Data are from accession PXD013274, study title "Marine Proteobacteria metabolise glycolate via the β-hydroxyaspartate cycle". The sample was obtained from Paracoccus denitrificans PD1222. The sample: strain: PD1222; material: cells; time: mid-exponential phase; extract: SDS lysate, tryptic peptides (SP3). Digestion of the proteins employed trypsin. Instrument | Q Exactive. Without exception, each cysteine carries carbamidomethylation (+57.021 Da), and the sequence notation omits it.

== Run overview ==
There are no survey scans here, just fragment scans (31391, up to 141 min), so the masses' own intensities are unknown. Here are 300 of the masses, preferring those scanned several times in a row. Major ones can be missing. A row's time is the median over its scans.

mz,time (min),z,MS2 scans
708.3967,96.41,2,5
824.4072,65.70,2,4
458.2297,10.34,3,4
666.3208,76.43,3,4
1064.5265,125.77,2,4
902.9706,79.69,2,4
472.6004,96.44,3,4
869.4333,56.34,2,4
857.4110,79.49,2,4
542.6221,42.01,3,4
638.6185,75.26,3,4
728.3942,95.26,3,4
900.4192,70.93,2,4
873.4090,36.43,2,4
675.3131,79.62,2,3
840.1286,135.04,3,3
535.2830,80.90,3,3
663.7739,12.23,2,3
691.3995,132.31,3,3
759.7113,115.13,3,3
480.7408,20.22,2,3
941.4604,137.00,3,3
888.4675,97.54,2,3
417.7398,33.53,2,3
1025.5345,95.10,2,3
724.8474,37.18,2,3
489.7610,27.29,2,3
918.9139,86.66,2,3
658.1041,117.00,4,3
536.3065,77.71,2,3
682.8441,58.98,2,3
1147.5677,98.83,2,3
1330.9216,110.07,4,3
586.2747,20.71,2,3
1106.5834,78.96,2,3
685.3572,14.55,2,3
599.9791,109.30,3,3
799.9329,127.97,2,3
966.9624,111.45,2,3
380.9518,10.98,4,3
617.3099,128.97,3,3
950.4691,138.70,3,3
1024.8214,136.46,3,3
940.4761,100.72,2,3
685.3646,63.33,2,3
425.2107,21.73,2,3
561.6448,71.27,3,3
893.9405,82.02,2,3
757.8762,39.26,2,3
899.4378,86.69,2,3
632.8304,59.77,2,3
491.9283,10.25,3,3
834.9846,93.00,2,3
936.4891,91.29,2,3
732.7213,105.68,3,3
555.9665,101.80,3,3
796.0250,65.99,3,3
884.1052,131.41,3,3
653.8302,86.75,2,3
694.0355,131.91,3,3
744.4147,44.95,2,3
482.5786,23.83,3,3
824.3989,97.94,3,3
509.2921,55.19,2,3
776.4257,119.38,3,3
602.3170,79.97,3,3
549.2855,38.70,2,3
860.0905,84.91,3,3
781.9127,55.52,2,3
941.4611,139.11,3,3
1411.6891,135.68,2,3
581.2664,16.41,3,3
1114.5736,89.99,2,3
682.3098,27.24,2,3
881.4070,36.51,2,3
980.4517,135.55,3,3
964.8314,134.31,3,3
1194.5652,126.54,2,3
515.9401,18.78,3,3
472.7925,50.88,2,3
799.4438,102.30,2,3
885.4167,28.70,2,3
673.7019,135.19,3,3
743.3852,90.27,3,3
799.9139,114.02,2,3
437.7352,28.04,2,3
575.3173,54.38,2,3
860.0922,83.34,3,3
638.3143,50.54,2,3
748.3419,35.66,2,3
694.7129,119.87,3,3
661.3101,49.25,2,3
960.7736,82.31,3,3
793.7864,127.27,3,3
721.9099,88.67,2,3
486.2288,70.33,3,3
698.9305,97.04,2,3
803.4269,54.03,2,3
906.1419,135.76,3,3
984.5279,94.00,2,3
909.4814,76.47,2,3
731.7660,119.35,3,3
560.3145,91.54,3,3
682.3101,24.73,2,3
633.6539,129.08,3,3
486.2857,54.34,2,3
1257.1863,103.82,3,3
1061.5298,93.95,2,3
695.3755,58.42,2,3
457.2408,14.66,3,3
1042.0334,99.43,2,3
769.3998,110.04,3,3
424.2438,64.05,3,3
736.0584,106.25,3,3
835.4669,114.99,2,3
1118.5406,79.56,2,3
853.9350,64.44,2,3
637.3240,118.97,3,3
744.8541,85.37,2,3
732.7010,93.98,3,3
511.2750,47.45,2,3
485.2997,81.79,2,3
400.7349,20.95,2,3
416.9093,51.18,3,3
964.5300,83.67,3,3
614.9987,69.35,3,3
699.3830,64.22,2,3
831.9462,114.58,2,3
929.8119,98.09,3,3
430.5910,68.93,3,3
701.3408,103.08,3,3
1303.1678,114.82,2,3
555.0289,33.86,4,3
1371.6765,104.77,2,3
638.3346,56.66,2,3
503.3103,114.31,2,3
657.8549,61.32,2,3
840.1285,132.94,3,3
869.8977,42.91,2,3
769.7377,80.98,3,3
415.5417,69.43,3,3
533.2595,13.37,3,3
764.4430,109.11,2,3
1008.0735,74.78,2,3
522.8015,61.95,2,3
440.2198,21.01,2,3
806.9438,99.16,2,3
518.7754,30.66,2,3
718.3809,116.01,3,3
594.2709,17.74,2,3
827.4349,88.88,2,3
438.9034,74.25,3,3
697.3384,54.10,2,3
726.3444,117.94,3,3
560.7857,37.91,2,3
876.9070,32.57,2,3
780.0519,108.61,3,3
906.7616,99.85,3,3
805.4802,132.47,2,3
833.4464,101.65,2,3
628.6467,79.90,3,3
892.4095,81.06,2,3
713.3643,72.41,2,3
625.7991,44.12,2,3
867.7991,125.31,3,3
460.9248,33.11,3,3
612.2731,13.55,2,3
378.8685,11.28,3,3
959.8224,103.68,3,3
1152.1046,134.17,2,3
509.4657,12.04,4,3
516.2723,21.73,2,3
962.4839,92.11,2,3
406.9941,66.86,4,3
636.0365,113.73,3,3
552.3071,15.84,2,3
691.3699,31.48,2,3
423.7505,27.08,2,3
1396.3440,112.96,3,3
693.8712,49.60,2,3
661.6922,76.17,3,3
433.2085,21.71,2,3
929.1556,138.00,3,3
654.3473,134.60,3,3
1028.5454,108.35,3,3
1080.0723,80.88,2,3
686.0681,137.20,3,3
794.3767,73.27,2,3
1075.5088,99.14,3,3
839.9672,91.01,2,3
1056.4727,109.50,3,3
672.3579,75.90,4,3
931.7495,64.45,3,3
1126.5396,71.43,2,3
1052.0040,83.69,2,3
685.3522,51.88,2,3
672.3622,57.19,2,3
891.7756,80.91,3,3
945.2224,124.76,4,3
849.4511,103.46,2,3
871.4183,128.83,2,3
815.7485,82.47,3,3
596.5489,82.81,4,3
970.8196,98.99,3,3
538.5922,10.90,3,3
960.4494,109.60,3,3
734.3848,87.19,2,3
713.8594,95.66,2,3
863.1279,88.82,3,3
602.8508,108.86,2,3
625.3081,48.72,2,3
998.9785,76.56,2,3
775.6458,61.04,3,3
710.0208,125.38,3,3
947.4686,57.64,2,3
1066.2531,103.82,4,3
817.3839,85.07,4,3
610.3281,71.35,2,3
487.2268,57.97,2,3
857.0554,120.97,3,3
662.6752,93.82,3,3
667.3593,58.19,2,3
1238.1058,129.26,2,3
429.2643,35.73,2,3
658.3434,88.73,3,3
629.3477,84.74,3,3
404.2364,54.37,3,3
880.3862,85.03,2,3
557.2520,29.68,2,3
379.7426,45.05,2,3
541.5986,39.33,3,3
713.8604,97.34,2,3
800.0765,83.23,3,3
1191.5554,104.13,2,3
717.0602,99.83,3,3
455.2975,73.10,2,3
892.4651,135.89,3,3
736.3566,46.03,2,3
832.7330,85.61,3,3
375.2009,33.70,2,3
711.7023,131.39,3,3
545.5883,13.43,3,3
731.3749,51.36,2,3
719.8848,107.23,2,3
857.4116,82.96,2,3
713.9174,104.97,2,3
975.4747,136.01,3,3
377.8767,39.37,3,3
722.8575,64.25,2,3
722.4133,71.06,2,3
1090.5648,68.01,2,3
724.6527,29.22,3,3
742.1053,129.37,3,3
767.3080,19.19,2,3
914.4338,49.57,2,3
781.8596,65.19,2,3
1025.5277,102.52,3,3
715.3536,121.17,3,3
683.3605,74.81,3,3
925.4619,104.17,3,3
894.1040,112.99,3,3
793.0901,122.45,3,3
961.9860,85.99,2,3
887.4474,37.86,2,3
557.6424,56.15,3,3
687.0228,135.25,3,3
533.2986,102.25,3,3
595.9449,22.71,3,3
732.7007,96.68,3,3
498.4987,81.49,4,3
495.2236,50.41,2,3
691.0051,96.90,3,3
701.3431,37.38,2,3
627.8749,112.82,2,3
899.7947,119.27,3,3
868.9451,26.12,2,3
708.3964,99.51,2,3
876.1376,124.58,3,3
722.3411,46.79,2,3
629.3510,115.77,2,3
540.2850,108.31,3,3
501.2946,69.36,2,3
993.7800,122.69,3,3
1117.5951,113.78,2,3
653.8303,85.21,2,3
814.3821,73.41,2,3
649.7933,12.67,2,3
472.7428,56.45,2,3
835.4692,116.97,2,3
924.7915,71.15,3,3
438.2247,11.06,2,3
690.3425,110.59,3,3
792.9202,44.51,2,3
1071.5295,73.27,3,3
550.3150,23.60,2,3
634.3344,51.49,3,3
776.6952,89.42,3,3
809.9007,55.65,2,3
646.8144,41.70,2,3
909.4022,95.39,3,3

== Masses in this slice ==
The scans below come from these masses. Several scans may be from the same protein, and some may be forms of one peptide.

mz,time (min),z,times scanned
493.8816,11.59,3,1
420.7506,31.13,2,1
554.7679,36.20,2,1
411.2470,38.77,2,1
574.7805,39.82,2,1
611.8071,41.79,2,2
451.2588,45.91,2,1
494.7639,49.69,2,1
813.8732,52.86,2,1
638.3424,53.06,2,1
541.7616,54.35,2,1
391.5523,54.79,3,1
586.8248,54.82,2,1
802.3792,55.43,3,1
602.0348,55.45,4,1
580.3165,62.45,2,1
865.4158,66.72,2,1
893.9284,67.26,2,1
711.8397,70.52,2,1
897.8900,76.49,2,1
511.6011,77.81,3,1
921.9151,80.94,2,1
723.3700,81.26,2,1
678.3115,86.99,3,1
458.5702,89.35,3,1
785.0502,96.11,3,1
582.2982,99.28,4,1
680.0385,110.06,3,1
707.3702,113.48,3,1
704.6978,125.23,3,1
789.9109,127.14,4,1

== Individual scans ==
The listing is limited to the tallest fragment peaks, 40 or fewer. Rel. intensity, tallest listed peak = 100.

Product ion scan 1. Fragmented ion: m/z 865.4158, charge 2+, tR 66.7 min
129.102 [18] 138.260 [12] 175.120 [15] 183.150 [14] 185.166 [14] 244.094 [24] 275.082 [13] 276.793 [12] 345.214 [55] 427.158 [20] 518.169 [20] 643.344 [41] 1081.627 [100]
What each peak is: 129.102 [y1-H2O+], 244.094 [b2+], 275.082 [internal-NC], 345.214 [y3+], 518.169 [b4+], 1081.627 [y11+]
Matches:
  DQNCMPGEAVVALPTK, probability 90%

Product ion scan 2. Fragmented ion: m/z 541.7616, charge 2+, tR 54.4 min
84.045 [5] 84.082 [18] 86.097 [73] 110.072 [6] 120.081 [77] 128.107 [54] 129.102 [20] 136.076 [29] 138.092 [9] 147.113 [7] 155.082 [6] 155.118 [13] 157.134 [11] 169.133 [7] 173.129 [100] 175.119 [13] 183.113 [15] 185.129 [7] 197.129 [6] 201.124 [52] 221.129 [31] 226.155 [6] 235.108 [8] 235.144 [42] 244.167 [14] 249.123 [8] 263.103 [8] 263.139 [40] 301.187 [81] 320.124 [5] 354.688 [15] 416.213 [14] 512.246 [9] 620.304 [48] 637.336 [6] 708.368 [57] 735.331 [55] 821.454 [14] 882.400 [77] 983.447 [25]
What each peak is: 84.082 [immonium K-NH3], 120.081 [immonium F], 129.102 [y1-H2O+], 147.113 [y1+], 155.082 [internal-GP], 173.129 [a2+], 183.113 [b2-H2O+], 201.124 [b2+], 221.129 [internal-TF-CO], 226.155 [y2-H2O+], 235.108 [internal-FD-CO], 244.167 [y2+], 249.123 [internal-TF], 263.103 [internal-FD], 301.187 [y3+], 320.124 [internal-FDG], 416.213 [y4+], 620.304 [y6+], 735.331 [y7+], 882.400 [y8+], 983.447 [y9+]
Matches:
  VTFDGFDGPK, probability 99%

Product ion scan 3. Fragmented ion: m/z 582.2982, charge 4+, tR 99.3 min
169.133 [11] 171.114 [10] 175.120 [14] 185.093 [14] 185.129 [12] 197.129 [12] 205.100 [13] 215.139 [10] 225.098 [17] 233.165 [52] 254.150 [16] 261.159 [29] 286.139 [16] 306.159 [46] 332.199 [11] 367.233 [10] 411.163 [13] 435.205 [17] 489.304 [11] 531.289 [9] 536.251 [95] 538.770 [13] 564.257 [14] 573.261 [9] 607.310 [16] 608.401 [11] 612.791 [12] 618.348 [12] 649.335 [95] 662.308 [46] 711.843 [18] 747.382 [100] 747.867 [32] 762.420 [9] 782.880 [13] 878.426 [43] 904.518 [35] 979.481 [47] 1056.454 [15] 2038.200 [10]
What each peak is: 169.133 [internal-PV-CO], 171.114 [internal-VA], 175.120 [y1+], 185.129 [internal-AI], 197.129 [internal-PV], 215.139 [internal-LT], 225.098 [b2+], 306.159 [y2+], 367.233 [internal-PVAV], 411.163 [b4+], 435.205 [y3+], 536.251 [y4+], 649.335 [y5+], 662.308 [b12++], 711.843 [b13++], 762.420 [y6+], 782.880 [b15++], 1056.454 [b9+]
Matches:
  HSGEPYFTHPVAVAAILTEMR, probability 99%

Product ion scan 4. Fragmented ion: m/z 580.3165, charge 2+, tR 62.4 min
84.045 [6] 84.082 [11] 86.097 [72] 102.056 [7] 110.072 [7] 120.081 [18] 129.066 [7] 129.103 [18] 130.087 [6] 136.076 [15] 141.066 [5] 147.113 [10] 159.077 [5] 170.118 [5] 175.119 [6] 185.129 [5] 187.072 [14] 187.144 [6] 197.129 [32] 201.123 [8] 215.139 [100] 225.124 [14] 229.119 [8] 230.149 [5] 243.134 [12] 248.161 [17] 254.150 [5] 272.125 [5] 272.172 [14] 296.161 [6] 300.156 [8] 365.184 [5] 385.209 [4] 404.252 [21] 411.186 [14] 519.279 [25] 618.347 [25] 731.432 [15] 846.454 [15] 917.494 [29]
What each peak is: 84.045 [immonium E-H2O], 84.082 [immonium K-NH3], 86.097 [immonium L/I], 102.056 [a1+], 129.103 [y1-H2O+], 130.087 [y1-NH3+], 147.113 [y1+], 159.077 [internal-AD-CO], 185.129 [internal-IA], 187.072 [internal-AD], 201.123 [internal-VT], 215.139 [a2+], 225.124 [b2-H2O+], 229.119 [internal-DL], 230.149 [y2-H2O+], 243.134 [b2+], 248.161 [y2+], 272.125 [internal-VDG], 296.161 [b3-H2O+], 300.156 [internal-IAD], 385.209 [internal-LVDG], 404.252 [y4+], 411.186 [b4-H2O+], 519.279 [y5+], 618.347 [y6+], 731.432 [y7+], 846.454 [y8+], 917.494 [y9+]
Matches:
  EIADLVDGVTK, probability 99%

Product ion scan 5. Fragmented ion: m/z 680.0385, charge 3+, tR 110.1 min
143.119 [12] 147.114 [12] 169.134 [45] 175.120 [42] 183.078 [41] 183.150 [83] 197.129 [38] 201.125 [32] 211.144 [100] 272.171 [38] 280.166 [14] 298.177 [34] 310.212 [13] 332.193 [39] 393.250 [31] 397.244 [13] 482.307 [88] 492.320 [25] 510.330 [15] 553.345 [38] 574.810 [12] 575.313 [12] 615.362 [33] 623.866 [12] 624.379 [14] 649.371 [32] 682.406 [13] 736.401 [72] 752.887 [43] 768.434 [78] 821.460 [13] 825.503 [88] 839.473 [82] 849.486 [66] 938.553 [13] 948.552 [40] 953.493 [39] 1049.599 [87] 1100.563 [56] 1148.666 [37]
What each peak is: 175.120 [y1+], 272.171 [y2+], 482.307 [y4+], 553.345 [y5+], 624.379 [y6+], 768.434 [y8+], 821.460 [y9-H2O+], 839.473 [y9+], 953.493 [b10+], 1100.563 [b11+]
Matches:
  GPIGLTDEVAFVASGAAPIPR, probability 90%

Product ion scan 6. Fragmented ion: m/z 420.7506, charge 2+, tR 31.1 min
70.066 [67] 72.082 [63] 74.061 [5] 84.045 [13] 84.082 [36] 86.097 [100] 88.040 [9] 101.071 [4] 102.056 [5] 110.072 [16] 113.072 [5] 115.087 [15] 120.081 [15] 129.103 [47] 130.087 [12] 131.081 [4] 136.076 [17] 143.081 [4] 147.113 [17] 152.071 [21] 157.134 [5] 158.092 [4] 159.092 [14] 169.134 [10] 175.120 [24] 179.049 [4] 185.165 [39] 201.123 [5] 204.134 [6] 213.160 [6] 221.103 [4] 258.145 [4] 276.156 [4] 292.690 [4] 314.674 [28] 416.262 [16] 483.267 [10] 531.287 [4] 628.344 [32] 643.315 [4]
What each peak is: 70.066 [immonium P], 72.082 [immonium V], 84.045 [immonium Q-NH3], 86.097 [immonium L/I], 88.040 [immonium D], 101.071 [immonium Q], 158.092 [y1-NH3+], 175.120 [y1+], 185.165 [a2+], 213.160 [b2+], 314.674 [y5++], 416.262 [y3+], 531.287 [y4+], 628.344 [y5+]
Matches:
  VIPDQLR, probability 90%

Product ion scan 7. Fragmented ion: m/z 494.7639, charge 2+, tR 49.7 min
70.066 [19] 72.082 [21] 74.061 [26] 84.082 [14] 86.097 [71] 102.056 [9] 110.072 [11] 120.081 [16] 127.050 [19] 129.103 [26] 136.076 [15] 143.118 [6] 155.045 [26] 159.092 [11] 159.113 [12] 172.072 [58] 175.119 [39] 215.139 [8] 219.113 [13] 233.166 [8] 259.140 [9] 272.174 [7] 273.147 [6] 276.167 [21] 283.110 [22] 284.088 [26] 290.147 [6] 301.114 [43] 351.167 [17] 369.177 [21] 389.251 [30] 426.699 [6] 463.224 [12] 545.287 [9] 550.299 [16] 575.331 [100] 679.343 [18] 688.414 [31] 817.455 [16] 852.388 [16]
What each peak is: 74.061 [immonium T], 86.097 [immonium L/I], 102.056 [immonium E], 155.045 [b2-NH3+], 159.092 [immonium W], 172.072 [b2+], 175.119 [y1+], 215.139 [internal-IT], 259.140 [y2-NH3+], 276.167 [y2+], 284.088 [b3-NH3+], 301.114 [b3+], 389.251 [y3+], 575.331 [y4+], 688.414 [y5+], 817.455 [y6+]
Matches:
  GNEIWITR, probability 99%

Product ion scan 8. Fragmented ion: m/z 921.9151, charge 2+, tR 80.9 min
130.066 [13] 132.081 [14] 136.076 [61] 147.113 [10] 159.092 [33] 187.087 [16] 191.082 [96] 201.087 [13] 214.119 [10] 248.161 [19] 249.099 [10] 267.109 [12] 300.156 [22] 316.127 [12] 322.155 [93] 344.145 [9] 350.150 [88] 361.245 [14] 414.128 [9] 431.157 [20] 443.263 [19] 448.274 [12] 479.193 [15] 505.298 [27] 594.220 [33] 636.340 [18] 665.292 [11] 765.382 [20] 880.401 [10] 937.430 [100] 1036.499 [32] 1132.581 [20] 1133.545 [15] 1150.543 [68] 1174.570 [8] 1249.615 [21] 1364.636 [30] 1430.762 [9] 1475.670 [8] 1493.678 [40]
What each peak is: 136.076 [immonium Y], 147.113 [y1+], 159.092 [immonium W], 214.119 [internal-VN], 248.161 [y2+], 316.127 [internal-WE], 322.155 [a2+], 344.145 [internal-EDV], 350.150 [b2+], 361.245 [y3+], 431.157 [internal-WED], 448.274 [y4+], 479.193 [b3+], 505.298 [y5+], 594.220 [b4+], 636.340 [y6+], 765.382 [y7+], 880.401 [y8+], 937.430 [y9+], 1036.499 [y10+], 1150.543 [y11+], 1249.615 [y12+], 1364.636 [y13+], 1475.670 [y14-H2O+], 1493.678 [y14+]
Matches:
  YWEDVNVGDEMGSLTK, probability 99%

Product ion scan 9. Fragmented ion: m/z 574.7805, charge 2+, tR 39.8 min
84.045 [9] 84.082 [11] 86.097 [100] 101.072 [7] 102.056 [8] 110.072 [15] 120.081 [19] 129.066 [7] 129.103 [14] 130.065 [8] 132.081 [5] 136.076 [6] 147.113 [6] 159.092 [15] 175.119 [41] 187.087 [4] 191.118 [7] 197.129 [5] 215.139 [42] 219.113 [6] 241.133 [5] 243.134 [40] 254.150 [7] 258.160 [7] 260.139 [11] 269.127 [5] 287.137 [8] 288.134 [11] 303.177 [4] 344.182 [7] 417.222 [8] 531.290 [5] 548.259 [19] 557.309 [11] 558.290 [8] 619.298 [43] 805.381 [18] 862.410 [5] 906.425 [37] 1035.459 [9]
What each peak is: 84.045 [immonium E-H2O], 86.097 [immonium L/I], 101.072 [immonium Q], 102.056 [immonium E], 159.092 [immonium W], 175.119 [y1+], 215.139 [a2+], 243.134 [b2+], 260.139 [internal-TW-CO], 288.134 [internal-TW], 303.177 [y2+], 344.182 [b3+], 417.222 [y3+], 548.259 [y4+], 619.298 [y5+], 805.381 [y6+], 906.425 [y7+], 1035.459 [y8+]
Matches:
  IETWAMNQR, probability 99%

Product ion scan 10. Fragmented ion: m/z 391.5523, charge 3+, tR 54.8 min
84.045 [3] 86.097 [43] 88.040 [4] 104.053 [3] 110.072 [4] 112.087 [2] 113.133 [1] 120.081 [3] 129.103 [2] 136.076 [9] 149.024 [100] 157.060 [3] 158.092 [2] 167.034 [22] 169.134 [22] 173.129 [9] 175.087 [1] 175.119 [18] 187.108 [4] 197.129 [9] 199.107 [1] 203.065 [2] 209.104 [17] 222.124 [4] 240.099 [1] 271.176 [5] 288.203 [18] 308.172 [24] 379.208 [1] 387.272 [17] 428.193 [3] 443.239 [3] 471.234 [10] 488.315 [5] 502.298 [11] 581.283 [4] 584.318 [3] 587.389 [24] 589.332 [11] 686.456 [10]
What each peak is: 86.097 [immonium L/I], 88.040 [immonium D], 110.072 [immonium H], 112.087 [immonium R-NH3], 136.076 [immonium Y], 158.092 [y1-NH3+], 175.119 [y1+], 203.065 [internal-SD], 209.104 [b2+], 271.176 [y2-NH3+], 288.203 [y2+], 308.172 [b3+], 387.272 [y3+], 443.239 [a4+], 471.234 [b4+], 502.298 [y4+], 584.318 [b5+], 589.332 [y5+]
Matches:
  AHVYLSDVLR, probability 99%

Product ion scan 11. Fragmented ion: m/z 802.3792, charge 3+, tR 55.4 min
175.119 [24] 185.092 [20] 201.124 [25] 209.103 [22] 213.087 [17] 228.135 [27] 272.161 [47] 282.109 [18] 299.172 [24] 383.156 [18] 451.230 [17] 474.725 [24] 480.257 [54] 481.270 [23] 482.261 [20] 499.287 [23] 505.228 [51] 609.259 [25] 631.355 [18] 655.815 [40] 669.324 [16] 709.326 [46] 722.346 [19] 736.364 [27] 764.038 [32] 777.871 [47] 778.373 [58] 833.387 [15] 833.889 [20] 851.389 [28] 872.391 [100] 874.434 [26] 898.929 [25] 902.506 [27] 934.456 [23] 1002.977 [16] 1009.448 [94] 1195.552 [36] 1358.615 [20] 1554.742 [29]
What each peak is: 175.119 [y1+], 185.092 [a2+], 209.103 [internal-HA], 213.087 [b2+], 282.109 [b3-H2O+], 383.156 [b4-H2O+], 451.230 [internal-HALE], 474.725 [b9++], 480.257 [y4+], 505.228 [y8++], 609.259 [b6+], 709.326 [y6+], 722.346 [b7+], 764.038 [y20+++], 777.871 [y13++], 778.373 [y13++ iso1], 833.387 [b8-H2O+], 851.389 [b8+], 872.391 [y7+], 898.929 [y15++], 934.456 [y16++], 1002.977 [y17++], 1009.448 [y8+], 1195.552 [y10+], 1358.615 [y11+], 1554.742 [y13+]
Matches:
  DPSTHALEPVYSVHYNDYAAR, probability 99%

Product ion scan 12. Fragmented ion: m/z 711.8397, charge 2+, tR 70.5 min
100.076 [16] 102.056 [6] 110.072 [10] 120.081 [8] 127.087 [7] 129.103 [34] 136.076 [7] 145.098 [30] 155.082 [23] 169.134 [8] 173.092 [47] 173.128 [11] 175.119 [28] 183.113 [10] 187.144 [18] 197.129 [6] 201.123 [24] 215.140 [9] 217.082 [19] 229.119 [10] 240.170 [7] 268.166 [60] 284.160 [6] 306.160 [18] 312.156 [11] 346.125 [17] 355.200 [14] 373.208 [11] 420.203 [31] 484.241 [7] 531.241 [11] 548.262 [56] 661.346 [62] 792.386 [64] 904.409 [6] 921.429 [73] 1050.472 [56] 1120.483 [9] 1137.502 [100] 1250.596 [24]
What each peak is: 102.056 [immonium E], 145.098 [a2+], 155.082 [b2-H2O+], 173.092 [b2+], 173.128 [internal-LS-CO], 175.119 [y1+], 183.113 [internal-LS-H2O], 187.144 [internal-TL-CO], 197.129 [internal-TL-H2O], 201.123 [internal-LS], 215.140 [internal-TL], 217.082 [internal-SE], 268.166 [b3-H2O+], 306.160 [y2+], 346.125 [internal-SEE], 355.200 [b4-H2O+], 373.208 [b4+], 420.203 [y3+], 484.241 [b5-H2O+], 531.241 [y4-NH3+], 548.262 [y4+], 661.346 [y5+], 792.386 [y6+], 904.409 [y7-NH3+], 921.429 [y7+], 1050.472 [y8+], 1120.483 [y9-NH3+], 1137.502 [y9+], 1250.596 [y10+]
Matches:
  ATLSEEMLQNMR, probability 99%

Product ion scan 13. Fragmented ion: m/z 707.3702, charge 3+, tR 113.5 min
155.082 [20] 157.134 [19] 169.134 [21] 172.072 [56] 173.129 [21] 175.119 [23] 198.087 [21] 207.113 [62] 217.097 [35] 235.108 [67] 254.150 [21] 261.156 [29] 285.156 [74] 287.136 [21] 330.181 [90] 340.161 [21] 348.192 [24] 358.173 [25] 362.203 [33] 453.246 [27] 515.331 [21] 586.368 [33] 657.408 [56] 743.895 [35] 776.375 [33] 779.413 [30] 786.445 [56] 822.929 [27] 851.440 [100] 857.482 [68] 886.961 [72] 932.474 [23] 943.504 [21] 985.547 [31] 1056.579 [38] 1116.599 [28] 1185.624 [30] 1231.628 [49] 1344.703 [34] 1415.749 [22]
What each peak is: 207.113 [a2+], 217.097 [b2-H2O+], 235.108 [b2+], 261.156 [y3+], 287.136 [internal-AGSA], 330.181 [b3-H2O+], 340.161 [y6++], 348.192 [b3+], 362.203 [y4+], 743.895 [y14++], 776.375 [y7+], 779.413 [y15++], 822.929 [y16++], 851.440 [y17++], 886.961 [y18++], 932.474 [y8+], 943.504 [y19++], 1116.599 [y10+], 1231.628 [y11+], 1415.749 [y13+]
Matches:
  FSLAGSAAALDAIRPWMTGGK, probability 99%
Likely also present: GNLLSVVGPVEAQAEAAQVLR, 3+, precursor 707.73. Ions: 172.072 [b2+], 175.119 [y1+], 285.156 [b3+], 515.331 [y4+], 586.368 [y5+], 657.408 [y6+], 786.445 [y7+], 857.482 [y8+], 985.547 [y9+], 1056.579 [y10+], 1185.624 [y11+]

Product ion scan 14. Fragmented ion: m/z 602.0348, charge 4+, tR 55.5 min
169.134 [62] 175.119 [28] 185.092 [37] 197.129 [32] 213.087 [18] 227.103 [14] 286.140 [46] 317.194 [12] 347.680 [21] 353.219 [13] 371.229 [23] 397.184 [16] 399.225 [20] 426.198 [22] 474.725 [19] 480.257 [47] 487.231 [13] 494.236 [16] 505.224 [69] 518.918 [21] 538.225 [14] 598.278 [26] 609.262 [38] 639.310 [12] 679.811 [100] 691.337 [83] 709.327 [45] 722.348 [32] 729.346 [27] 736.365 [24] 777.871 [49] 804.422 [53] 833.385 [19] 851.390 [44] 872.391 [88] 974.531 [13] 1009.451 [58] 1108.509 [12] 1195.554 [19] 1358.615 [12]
The same neutral mass as scan 11, at another charge and at about the same time. The peaks in common include scan 11's y4+, y6+, y7+, y8+, y8++, y10+, y11+ and y13++.
What each peak is: 169.134 [internal-PV-CO], 175.119 [y1+], 185.092 [a2+], 197.129 [internal-PV], 213.087 [b2+], 227.103 [internal-EP], 286.140 [internal-PST], 317.194 [y3+], 397.184 [internal-STHA], 426.198 [b8++], 474.725 [b9++], 480.257 [y4+], 487.231 [internal-YSVH], 494.236 [internal-PSTHA], 505.224 [y8++], 518.918 [y13+++], 538.225 [b5+], 598.278 [y10++], 609.262 [b6+], 679.811 [y11++], 709.327 [y6+], 722.348 [b7+], 729.346 [y12++], 777.871 [y13++], 833.385 [b8-H2O+], 851.390 [b8+], 872.391 [y7+], 1009.451 [y8+], 1108.509 [y9+], 1195.554 [y10+], 1358.615 [y11+]
Matches:
  DPSTHALEPVYSVHYNDYAAR, probability 99%

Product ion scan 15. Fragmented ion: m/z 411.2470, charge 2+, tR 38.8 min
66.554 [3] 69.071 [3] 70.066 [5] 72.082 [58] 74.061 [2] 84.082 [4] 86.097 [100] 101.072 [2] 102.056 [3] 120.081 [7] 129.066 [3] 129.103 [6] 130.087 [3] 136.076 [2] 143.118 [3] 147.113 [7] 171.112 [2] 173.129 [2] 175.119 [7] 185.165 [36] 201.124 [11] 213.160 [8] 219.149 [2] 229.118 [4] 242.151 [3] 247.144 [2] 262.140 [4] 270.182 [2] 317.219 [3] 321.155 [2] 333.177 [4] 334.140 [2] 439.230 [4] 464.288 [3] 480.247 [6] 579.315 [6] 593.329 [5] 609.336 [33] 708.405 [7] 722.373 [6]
What each peak is: 72.082 [immonium V], 74.061 [immonium T], 86.097 [immonium L/I], 136.076 [immonium Y], 143.118 [internal-GI-CO], 171.112 [internal-GI], 175.119 [y1+], 185.165 [a2+], 213.160 [b2+], 270.182 [b3+], 321.155 [y2-NH3+], 439.230 [y3+], 609.336 [y5+], 708.405 [y6+]
Matches:
  IVGITYR, probability 99%
Likely also present: VEEFGLK, 2+, precursor 411.22. Ions: 147.113 [y1+], 229.118 [b2+], 317.219 [y3+], 464.288 [y4+], 593.329 [y5+], 722.373 [y6+]

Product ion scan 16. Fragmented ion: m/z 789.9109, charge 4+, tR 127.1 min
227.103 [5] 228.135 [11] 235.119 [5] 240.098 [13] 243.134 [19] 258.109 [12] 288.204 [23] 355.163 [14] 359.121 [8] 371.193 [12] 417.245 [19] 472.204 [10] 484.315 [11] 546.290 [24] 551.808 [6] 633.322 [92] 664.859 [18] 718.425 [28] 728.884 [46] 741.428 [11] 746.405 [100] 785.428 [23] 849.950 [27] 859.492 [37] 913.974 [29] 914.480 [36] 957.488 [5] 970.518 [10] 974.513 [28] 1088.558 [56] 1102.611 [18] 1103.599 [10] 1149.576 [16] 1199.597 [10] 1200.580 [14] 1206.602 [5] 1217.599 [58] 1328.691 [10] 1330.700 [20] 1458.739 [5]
What each peak is: 227.103 [internal-PE], 235.119 [internal-PH], 240.098 [internal-EQ-H2O], 243.134 [internal-IE], 258.109 [internal-EQ], 288.204 [y2+], 355.163 [internal-PEQ], 359.121 [internal-END], 371.193 [internal-EQL], 417.245 [y3+], 472.204 [internal-IEND], 484.315 [b4+], 546.290 [y4+], 551.808 [b9++], 633.322 [y5+], 664.859 [b11++], 718.425 [b6+], 728.884 [b12++], 746.405 [y6+], 785.428 [b13++], 849.950 [b14++], 859.492 [y7+], 913.974 [b15++], 914.480 [b15++ iso1], 957.488 [y8-NH3+], 970.518 [b16++], 974.513 [y8+], 1088.558 [y9+], 1102.611 [b9+], 1149.576 [b19++], 1199.597 [y10-H2O+], 1200.580 [y10-NH3+], 1217.599 [y10+], 1328.691 [b11+], 1330.700 [y11+], 1458.739 [y12+]
Matches:
  KIELPHPWTPEQLEQIENDILSEEIR, probability 99%

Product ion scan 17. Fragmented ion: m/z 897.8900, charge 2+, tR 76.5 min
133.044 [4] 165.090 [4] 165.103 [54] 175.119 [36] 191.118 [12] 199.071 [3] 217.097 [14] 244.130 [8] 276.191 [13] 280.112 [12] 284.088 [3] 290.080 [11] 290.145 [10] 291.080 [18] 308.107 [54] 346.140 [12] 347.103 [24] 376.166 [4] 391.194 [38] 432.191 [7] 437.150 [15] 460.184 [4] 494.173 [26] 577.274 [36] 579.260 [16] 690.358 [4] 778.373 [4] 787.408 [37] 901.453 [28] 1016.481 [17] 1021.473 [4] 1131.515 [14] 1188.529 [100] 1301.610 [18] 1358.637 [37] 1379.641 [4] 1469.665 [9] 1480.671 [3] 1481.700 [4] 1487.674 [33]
What each peak is: 133.044 [immonium C(cam)], 175.119 [y1+], 280.112 [a2+], 290.080 [internal-CE], 290.145 [y2+], 308.107 [b2+], 347.103 [internal-CEG], 391.194 [y3+], 437.150 [b3+], 460.184 [internal-CEGI], 494.173 [b4+], 577.274 [y4+], 690.358 [y5+], 787.408 [y6+], 901.453 [y7+], 1016.481 [y8+], 1131.515 [y9+], 1188.529 [y10+], 1301.610 [y11+], 1358.637 [y12+], 1469.665 [y13-H2O+], 1487.674 [y13+]
Matches:
  FCEGIGDDNPLWTDR, probability 99%

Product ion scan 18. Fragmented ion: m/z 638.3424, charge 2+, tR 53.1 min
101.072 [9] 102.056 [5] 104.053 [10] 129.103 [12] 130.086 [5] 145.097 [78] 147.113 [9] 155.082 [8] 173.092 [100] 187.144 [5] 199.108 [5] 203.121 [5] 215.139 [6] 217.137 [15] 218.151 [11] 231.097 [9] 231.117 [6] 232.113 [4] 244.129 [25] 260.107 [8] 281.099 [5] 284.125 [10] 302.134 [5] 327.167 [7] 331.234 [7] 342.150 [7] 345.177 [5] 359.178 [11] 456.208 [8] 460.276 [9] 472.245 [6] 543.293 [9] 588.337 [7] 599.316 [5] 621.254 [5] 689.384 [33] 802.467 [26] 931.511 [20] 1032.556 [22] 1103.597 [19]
What each peak is: 101.072 [immonium Q], 102.056 [immonium E], 129.103 [y1-H2O+], 130.086 [y1-NH3+], 145.097 [a2+], 147.113 [y1+], 155.082 [b2-H2O+], 173.092 [b2+], 187.144 [internal-IT-CO], 215.139 [internal-IT], 218.151 [y2+], 231.097 [internal-TE], 244.129 [b3+], 284.125 [internal-ATE-H2O], 302.134 [internal-ATE], 327.167 [b4-H2O+], 331.234 [y3+], 345.177 [b4+], 456.208 [b5-H2O+], 460.276 [y4+], 543.293 [y10-H2O++], 588.337 [y5+], 689.384 [y6+], 802.467 [y7+], 931.511 [y8+], 1032.556 [y9+], 1103.597 [y10+]
Matches:
  TAATEITQELAK, probability 99%

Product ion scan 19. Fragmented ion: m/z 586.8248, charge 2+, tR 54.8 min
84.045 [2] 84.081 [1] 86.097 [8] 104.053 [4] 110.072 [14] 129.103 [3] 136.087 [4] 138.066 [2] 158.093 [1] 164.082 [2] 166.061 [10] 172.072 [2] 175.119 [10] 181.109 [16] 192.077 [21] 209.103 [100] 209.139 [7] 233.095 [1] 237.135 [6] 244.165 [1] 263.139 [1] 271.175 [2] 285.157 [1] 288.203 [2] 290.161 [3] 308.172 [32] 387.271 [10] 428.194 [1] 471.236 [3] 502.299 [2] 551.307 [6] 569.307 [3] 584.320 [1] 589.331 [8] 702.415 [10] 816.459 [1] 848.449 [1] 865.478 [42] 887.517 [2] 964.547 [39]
Same neutral mass as scan 10, in a different charge state and at about the same time. Shared peaks include scan 10's b3+, b4+, b5+, y1+, y2+, y3+, y4+ and y5+.
What each peak is: 86.097 [immonium L/I], 110.072 [immonium H], 158.093 [y1-NH3+], 175.119 [y1+], 181.109 [a2+], 209.103 [b2+], 209.139 [internal-HV-CO], 237.135 [internal-HV], 263.139 [internal-VY], 271.175 [y2-NH3+], 288.203 [y2+], 290.161 [b3-H2O+], 308.172 [b3+], 387.271 [y3+], 471.236 [b4+], 502.299 [y4+], 551.307 [y9++], 584.320 [b5+], 589.331 [y5+], 702.415 [y6+], 848.449 [y7-NH3+], 865.478 [y7+], 964.547 [y8+]
Matches:
  AHVYLSDVLR, probability 99%

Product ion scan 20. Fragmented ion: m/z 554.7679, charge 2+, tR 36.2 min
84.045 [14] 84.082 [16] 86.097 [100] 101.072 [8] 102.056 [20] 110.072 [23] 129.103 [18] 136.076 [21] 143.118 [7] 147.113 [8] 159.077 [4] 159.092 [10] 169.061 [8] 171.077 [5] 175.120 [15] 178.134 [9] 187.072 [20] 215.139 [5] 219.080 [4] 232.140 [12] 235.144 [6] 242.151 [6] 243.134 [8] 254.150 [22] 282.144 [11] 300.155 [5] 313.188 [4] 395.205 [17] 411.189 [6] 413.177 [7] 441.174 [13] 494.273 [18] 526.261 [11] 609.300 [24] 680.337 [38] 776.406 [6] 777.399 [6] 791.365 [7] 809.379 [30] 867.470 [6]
What each peak is: 84.045 [immonium E-H2O], 86.097 [immonium L/I], 102.056 [a1+], 136.076 [immonium Y], 159.077 [a2+], 169.061 [b2-H2O+], 175.120 [y1+], 187.072 [b2+], 215.139 [internal-IE-CO], 232.140 [y2+], 243.134 [internal-IE], 282.144 [b3-H2O+], 300.155 [b3+], 395.205 [y3+], 411.189 [b4-H2O+], 494.273 [y4+], 609.300 [y5+], 680.337 [y6+], 791.365 [y7-H2O+], 809.379 [y7+]
Matches:
  EGIEADVYGR, probability 99%

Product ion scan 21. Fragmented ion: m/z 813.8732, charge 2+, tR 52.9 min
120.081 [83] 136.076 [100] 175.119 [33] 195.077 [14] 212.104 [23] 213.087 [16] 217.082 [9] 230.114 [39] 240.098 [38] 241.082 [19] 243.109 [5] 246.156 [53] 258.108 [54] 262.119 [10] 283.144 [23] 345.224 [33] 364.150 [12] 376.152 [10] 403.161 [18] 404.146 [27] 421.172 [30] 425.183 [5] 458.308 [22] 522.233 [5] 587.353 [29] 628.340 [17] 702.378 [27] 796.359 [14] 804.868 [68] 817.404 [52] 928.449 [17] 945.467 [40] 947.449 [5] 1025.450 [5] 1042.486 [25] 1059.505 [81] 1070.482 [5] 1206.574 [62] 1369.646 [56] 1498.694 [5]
What each peak is: 120.081 [immonium F], 136.076 [immonium Y], 175.119 [y1+], 230.114 [a2+], 240.098 [b2-H2O+], 241.082 [b2-NH3+], 243.109 [internal-NQ], 246.156 [y2+], 258.108 [b2+], 262.119 [internal-FN], 345.224 [y3+], 403.161 [b3-H2O+], 404.146 [b3-NH3+], 421.172 [b3+], 425.183 [internal-YFN], 458.308 [y4+], 587.353 [y5+], 702.378 [y6+], 804.868 [parent-H2O++], 817.404 [y7+], 945.467 [y8+], 1042.486 [y9-NH3+], 1059.505 [y9+], 1206.574 [y10+], 1369.646 [y11+], 1498.694 [y12+]
Matches:
  QEYFNQDDELVAR, probability 99%

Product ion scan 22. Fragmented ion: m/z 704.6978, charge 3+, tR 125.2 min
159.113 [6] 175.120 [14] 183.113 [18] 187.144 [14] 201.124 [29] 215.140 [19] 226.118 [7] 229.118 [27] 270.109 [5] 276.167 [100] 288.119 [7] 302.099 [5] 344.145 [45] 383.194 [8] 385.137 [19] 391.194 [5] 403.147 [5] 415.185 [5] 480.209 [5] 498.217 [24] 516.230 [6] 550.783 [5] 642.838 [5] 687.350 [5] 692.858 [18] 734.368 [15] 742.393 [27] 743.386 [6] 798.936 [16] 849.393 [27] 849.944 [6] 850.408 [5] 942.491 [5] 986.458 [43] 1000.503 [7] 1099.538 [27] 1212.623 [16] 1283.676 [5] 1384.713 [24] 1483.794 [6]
What each peak is: 175.120 [y1+], 187.144 [internal-TI-CO], 201.124 [a2+], 215.140 [internal-TI], 229.118 [b2+], 270.109 [internal-DAT-H2O], 276.167 [y2+], 288.119 [internal-DAT], 302.099 [internal-DDA], 344.145 [b3+], 391.194 [y3+], 403.147 [internal-DDAT], 415.185 [b4+], 498.217 [b5-H2O+], 516.230 [b5+], 692.858 [y12++], 734.368 [y6+], 742.393 [y13++], 798.936 [y14++], 849.393 [y7+], 942.491 [y17++], 986.458 [y8+], 1099.538 [y9+], 1212.623 [y10+], 1384.713 [y12+]
Matches:
  LDDATIVTALLHDTIEDTR, probability 80%
  LDDATLVTALLHDTIEDTR, probability 20%

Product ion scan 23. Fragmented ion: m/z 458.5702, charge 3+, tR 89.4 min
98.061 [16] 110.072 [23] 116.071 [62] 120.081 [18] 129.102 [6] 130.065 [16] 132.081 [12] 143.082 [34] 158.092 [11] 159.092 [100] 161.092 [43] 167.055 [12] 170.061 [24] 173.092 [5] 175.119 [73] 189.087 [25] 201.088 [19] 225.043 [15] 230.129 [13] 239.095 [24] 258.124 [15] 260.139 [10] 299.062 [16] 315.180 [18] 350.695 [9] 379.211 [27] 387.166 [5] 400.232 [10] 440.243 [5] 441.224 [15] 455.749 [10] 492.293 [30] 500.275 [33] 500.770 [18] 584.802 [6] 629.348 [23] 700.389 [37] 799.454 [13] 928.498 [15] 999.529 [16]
What each peak is: 110.072 [immonium H], 120.081 [immonium F], 158.092 [y1-NH3+], 159.092 [immonium W], 161.092 [a2+], 173.092 [internal-AE-CO], 175.119 [y1+], 189.087 [b2+], 201.088 [internal-AE], 230.129 [internal-WA-CO], 258.124 [internal-WA], 315.180 [y5++], 350.695 [y6++], 379.211 [y3+], 387.166 [internal-WAE], 400.232 [y7++], 455.749 [y8-H2O++], 492.293 [y4+], 500.275 [y9++], 584.802 [y10-NH3++], 629.348 [y5+], 700.389 [y6+], 799.454 [y7+], 928.498 [y8+], 999.529 [y9+]
Matches:
  STWAEVAHIFGR, probability 99%

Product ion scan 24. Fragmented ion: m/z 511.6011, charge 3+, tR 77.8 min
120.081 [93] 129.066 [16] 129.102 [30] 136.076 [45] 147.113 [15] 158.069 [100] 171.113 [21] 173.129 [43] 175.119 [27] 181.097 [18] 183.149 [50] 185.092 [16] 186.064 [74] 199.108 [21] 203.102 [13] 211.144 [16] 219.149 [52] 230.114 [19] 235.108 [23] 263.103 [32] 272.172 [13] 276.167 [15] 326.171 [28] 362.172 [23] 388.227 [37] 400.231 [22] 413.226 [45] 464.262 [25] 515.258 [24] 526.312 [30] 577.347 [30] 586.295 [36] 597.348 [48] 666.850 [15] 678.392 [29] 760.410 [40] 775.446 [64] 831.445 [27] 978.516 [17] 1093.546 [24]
What each peak is: 120.081 [immonium F], 129.066 [b2+], 136.076 [immonium Y], 175.119 [y1+], 230.114 [b3+], 276.167 [y2+], 326.171 [internal-PLD], 413.226 [y3+], 526.312 [y4+], 597.348 [y5+], 760.410 [y6+], 831.445 [y7+], 978.516 [y8+], 1093.546 [y9+]
Matches:
  GATPLDFAYAIHTR, probability 99%

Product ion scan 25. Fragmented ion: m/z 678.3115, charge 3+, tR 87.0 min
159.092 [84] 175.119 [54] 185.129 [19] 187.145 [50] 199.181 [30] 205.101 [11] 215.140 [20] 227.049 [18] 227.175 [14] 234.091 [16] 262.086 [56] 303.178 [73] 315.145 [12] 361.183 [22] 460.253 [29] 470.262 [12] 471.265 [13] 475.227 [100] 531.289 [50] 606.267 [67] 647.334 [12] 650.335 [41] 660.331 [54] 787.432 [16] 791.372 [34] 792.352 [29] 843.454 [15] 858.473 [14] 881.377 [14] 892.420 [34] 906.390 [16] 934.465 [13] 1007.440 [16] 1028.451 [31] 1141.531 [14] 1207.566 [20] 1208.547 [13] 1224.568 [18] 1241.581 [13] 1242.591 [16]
What each peak is: 159.092 [immonium W], 175.119 [y1+], 187.145 [internal-LT-CO], 215.140 [internal-LT], 234.091 [a2+], 262.086 [b2+], 303.178 [y3+], 315.145 [internal-WQ], 475.227 [y5+], 606.267 [y6+], 792.352 [y7+], 906.390 [y8+], 1007.440 [y9+], 1207.566 [y11+], 1241.581 [b10+], 1242.591 [b10+ iso1]
Matches:
  TCWQIHSLTNWMGDAGR, probability 99%

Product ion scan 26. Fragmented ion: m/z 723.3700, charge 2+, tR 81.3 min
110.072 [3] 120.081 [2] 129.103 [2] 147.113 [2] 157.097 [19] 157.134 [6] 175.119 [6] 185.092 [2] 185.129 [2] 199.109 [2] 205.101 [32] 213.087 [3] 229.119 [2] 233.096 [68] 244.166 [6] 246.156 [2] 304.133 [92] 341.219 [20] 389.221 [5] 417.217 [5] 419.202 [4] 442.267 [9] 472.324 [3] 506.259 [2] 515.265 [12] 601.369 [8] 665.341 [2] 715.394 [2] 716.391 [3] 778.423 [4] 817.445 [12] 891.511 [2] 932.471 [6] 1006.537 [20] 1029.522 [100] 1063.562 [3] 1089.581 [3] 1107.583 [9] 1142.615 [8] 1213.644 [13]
What each peak is: 157.134 [internal-AL-CO], 175.119 [y1+], 185.092 [internal-PD-CO], 185.129 [internal-AL], 205.101 [a2+], 213.087 [internal-PD], 233.096 [b2+], 246.156 [y2+], 304.133 [b3+], 389.221 [a4+], 417.217 [b4+], 472.324 [y4+], 506.259 [y9-H2O++], 515.265 [y9++], 601.369 [y5+], 716.391 [y6+], 817.445 [y7+], 932.471 [y8+], 1029.522 [y9+], 1142.615 [y10+], 1213.644 [y11+]
Matches:
  TMALPDTDELLAR, probability 99%

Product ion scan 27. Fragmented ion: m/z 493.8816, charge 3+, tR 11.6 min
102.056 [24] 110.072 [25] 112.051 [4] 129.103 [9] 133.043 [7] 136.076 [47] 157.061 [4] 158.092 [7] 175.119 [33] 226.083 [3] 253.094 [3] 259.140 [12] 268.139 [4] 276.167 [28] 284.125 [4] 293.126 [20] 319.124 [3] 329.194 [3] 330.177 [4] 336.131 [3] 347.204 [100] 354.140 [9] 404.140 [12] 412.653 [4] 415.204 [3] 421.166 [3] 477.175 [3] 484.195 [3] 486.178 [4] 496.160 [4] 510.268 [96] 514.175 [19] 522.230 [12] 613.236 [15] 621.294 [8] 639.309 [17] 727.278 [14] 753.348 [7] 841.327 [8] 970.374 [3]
What each peak is: 102.056 [immonium E], 110.072 [immonium H], 133.043 [immonium C(cam)], 136.076 [immonium Y], 158.092 [y1-NH3+], 175.119 [y1+], 253.094 [internal-DH], 259.140 [y2-NH3+], 276.167 [y2+], 329.194 [y3-H2O+], 330.177 [y3-NH3+], 336.131 [b3-H2O+], 347.204 [y3+], 354.140 [b3+], 412.653 [b7-NH3++], 421.166 [b7++], 477.175 [b8-NH3++], 486.178 [a4+], 496.160 [b4-H2O+], 510.268 [y4+], 514.175 [b4+], 613.236 [b5+], 621.294 [y5-H2O+], 639.309 [y5+], 727.278 [b6+], 753.348 [y6+], 841.327 [b7+], 970.374 [b8+]
Matches:
  TDHCVNNEYATR, probability 99%

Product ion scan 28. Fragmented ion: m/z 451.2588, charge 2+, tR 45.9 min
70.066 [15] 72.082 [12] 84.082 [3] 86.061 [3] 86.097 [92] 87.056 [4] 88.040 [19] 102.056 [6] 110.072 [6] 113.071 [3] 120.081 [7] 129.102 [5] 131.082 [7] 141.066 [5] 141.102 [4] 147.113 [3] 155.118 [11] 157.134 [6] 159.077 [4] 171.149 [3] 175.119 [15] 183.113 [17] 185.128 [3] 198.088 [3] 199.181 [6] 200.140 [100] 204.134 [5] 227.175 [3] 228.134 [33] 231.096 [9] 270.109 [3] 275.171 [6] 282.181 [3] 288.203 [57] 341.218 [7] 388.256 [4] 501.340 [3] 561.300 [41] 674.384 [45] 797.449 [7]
What each peak is: 86.097 [immonium L/I], 87.056 [a1+], 88.040 [immonium D], 131.082 [internal-GT-CO], 141.066 [internal-GT-H2O], 159.077 [internal-GT], 175.119 [y1+], 199.181 [internal-LI-CO], 200.140 [a2+], 227.175 [internal-LI], 228.134 [b2+], 288.203 [y2+], 341.218 [b3+], 561.300 [y5+], 674.384 [y6+]
Matches:
  NLIGTDLR, probability 95%

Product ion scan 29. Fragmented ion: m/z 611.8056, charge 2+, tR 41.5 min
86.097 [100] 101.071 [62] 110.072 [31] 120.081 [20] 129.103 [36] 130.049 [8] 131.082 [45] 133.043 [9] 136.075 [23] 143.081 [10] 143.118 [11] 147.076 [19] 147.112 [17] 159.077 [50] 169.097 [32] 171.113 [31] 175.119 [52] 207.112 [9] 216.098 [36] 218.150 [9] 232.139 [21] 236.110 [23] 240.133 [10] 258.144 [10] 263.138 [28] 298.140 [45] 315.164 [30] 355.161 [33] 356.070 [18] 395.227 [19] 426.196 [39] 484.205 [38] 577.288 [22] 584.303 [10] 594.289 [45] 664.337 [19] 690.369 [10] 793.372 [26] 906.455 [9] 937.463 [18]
What each peak is: 86.097 [immonium L/I], 101.071 [immonium Q], 120.081 [immonium F], 175.119 [y1+], 664.337 [y6+], 793.372 [y7+], 906.455 [y8+]
Matches:
  TSQIEAEAAFR, probability 90%

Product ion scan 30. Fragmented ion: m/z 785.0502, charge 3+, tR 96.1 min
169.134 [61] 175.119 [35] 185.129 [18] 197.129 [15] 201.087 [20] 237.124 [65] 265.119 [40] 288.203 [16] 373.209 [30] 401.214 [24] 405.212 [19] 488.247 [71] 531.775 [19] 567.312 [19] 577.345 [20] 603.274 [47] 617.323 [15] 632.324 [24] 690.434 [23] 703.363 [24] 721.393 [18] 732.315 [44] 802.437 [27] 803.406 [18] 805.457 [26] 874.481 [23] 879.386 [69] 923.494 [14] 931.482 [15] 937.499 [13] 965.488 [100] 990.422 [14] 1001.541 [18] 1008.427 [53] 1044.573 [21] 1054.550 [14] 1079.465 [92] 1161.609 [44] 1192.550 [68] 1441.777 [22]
What each peak is: 169.134 [internal-PV-CO], 175.119 [y1+], 185.129 [internal-AI], 197.129 [internal-PV], 201.087 [internal-AE], 401.214 [y3+], 488.247 [y4+], 531.775 [b10++], 577.345 [b6+], 603.274 [y5+], 690.434 [b7+], 732.315 [y6+], 805.457 [b8+], 879.386 [y7+], 937.499 [a9+], 965.488 [b9+], 990.422 [y8-H2O+], 1008.427 [y8+], 1079.465 [y9+], 1161.609 [b11+], 1192.550 [y10+]
Matches:
  GVVIHAIDCPVLAEFEDSPER, probability 90%

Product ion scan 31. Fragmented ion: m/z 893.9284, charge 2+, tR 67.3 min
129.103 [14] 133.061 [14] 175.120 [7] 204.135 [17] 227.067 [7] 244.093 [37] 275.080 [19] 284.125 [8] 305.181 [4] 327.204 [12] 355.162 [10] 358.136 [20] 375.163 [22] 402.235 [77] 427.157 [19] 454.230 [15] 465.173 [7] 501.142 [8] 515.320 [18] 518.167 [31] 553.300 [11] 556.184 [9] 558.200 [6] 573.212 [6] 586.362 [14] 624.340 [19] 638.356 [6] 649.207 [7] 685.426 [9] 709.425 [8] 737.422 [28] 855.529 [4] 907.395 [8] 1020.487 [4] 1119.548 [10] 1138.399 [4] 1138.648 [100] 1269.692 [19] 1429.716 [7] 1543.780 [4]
Relative to scan 1, this peptide measures about 57.03 Da heavier. Shared peaks include that scan's b2+ and b4+. Shifted by that mass: that scan's y3+ to 402.235 (y4+ here), y11+ to 1138.648 (y12+ here).
What each peak is: 204.135 [y2+], 227.067 [b2-NH3+], 244.093 [b2+], 275.080 [internal-NC], 284.125 [internal-PGE], 305.181 [y3+], 327.204 [internal-PTK], 355.162 [internal-PGEA], 358.136 [b3+], 402.235 [y4+], 454.230 [internal-PGEAV], 501.142 [b4-NH3+], 515.320 [y5+], 518.167 [b4+], 553.300 [internal-PGEAVV], 586.362 [y6+], 649.207 [b5+], 685.426 [y7+], 855.529 [y9+], 1138.648 [y12+], 1269.692 [y13+], 1429.716 [y14+]
Matches:
  DQNCMPGEAVVALPTKG, probability 99%

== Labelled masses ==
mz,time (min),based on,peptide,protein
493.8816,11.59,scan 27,TDHCVNNEYATR,FAS1-like dehydratase domain-containing protein (A1B716)
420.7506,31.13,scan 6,VIPDQLR,"Transcriptional regulator, LacI family (A1AZU1)"
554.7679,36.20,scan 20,EGIEADVYGR,GTP pyrophosphokinase rsh (A1B1V7)
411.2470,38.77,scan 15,IVGITYR,GTP pyrophosphokinase rsh (A1B1V7)
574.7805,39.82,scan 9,IETWAMNQR,FAS1-like dehydratase domain-containing protein (A1B716)
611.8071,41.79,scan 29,TSQIEAEAAFR,"Transcriptional regulator, LacI family (A1AZU1)"
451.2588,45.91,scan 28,NLIGTDLR,FAS1-like dehydratase domain-containing protein (A1B716)
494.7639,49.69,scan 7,GNEIWITR,Uncharacterized protein (A1B4P5)
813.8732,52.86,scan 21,QEYFNQDDELVAR,FAS1-like dehydratase domain-containing protein (A1B716)
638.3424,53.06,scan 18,TAATEITQELAK,FAS1-like dehydratase domain-containing protein (A1B716)
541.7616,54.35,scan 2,VTFDGFDGPK,FAS1-like dehydratase domain-containing protein (A1B716)
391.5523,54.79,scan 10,AHVYLSDVLR,FAS1-like dehydratase domain-containing protein (A1B716)
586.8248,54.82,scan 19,AHVYLSDVLR,FAS1-like dehydratase domain-containing protein (A1B716)
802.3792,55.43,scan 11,DPSTHALEPVYSVHYNDYAAR,FAS1-like dehydratase domain-containing protein (A1B716)
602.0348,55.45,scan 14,DPSTHALEPVYSVHYNDYAAR,FAS1-like dehydratase domain-containing protein (A1B716)
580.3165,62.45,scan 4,EIADLVDGVTK,GTP pyrophosphokinase rsh (A1B1V7)
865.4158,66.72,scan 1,DQNCMPGEAVVALPTK,FAS1-like dehydratase domain-containing protein (A1B716)
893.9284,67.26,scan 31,DQNCMPGEAVVALPTKG,FAS1-like dehydratase domain-containing protein (A1B716)
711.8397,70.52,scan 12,ATLSEEMLQNMR,FAS1-like dehydratase domain-containing protein (A1B716)
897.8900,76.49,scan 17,FCEGIGDDNPLWTDR,FAS1-like dehydratase domain-containing protein (A1B716)
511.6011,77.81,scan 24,GATPLDFAYAIHTR,GTP pyrophosphokinase rsh (A1B1V7)
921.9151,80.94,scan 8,YWEDVNVGDEMGSLTK,FAS1-like dehydratase domain-containing protein (A1B716)
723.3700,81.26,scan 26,TMALPDTDELLAR,GTP pyrophosphokinase rsh (A1B1V7)
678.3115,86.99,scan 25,TCWQIHSLTNWMGDAGR,FAS1-like dehydratase domain-containing protein (A1B716)
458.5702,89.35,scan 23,STWAEVAHIFGR,GTP pyrophosphokinase rsh (A1B1V7)
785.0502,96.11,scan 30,GVVIHAIDCPVLAEFEDSPER,GTP pyrophosphokinase rsh (A1B1V7)
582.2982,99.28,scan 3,HSGEPYFTHPVAVAAILTEMR,GTP pyrophosphokinase rsh (A1B1V7)
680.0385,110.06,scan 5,GPIGLTDEVAFVASGAAPIPR,FAS1-like dehydratase domain-containing protein (A1B716)
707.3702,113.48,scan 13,FSLAGSAAALDAIRPWMTGGK,Uncharacterized protein (A1B4P5)
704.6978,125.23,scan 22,LDDATIVTALLHDTIEDTR (I or L uncertain),GTP pyrophosphokinase rsh (A1B1V7)
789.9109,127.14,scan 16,KIELPHPWTPEQLEQIENDILSEEIR,FAS1-like dehydratase domain-containing protein (A1B716)

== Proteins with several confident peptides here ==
- Scans 1, 2, 5, 8, 9, 10, 11, 12, 14, 16, 17, 18, 19, 21, 25, 27, 28 and 31: 16 peptides of FAS1-like dehydratase domain-containing protein (Pden_3229, A1B716). These scans cover residues 2-45, 51-65, 122-131, 146-158, 179-204, 210-246, 267-287, 302-318, 328-337 and 357-382 of its 382 residues.
- Scans 3, 4, 15, 20, 22, 23, 24, 26 and 30: 9 peptides of GTP pyrophosphokinase rsh (Pden_1400, A1B1V7). These scans cover residues 40-102, 227-236, 402-415, 511-523, 578-584 and 587-607 of its 705 residues.
- Scans 6 and 29: 2 peptides of Transcriptional regulator, LacI family (Pden_0673, A1AZU1). These scans cover residues 204-214 and 273-279 of its 341 residues.
- Scans 7 and 13: 2 peptides of Uncharacterized protein (Pden_2401, A1B4P5). These scans cover residues 50-57 and 148-168 of its 169 residues.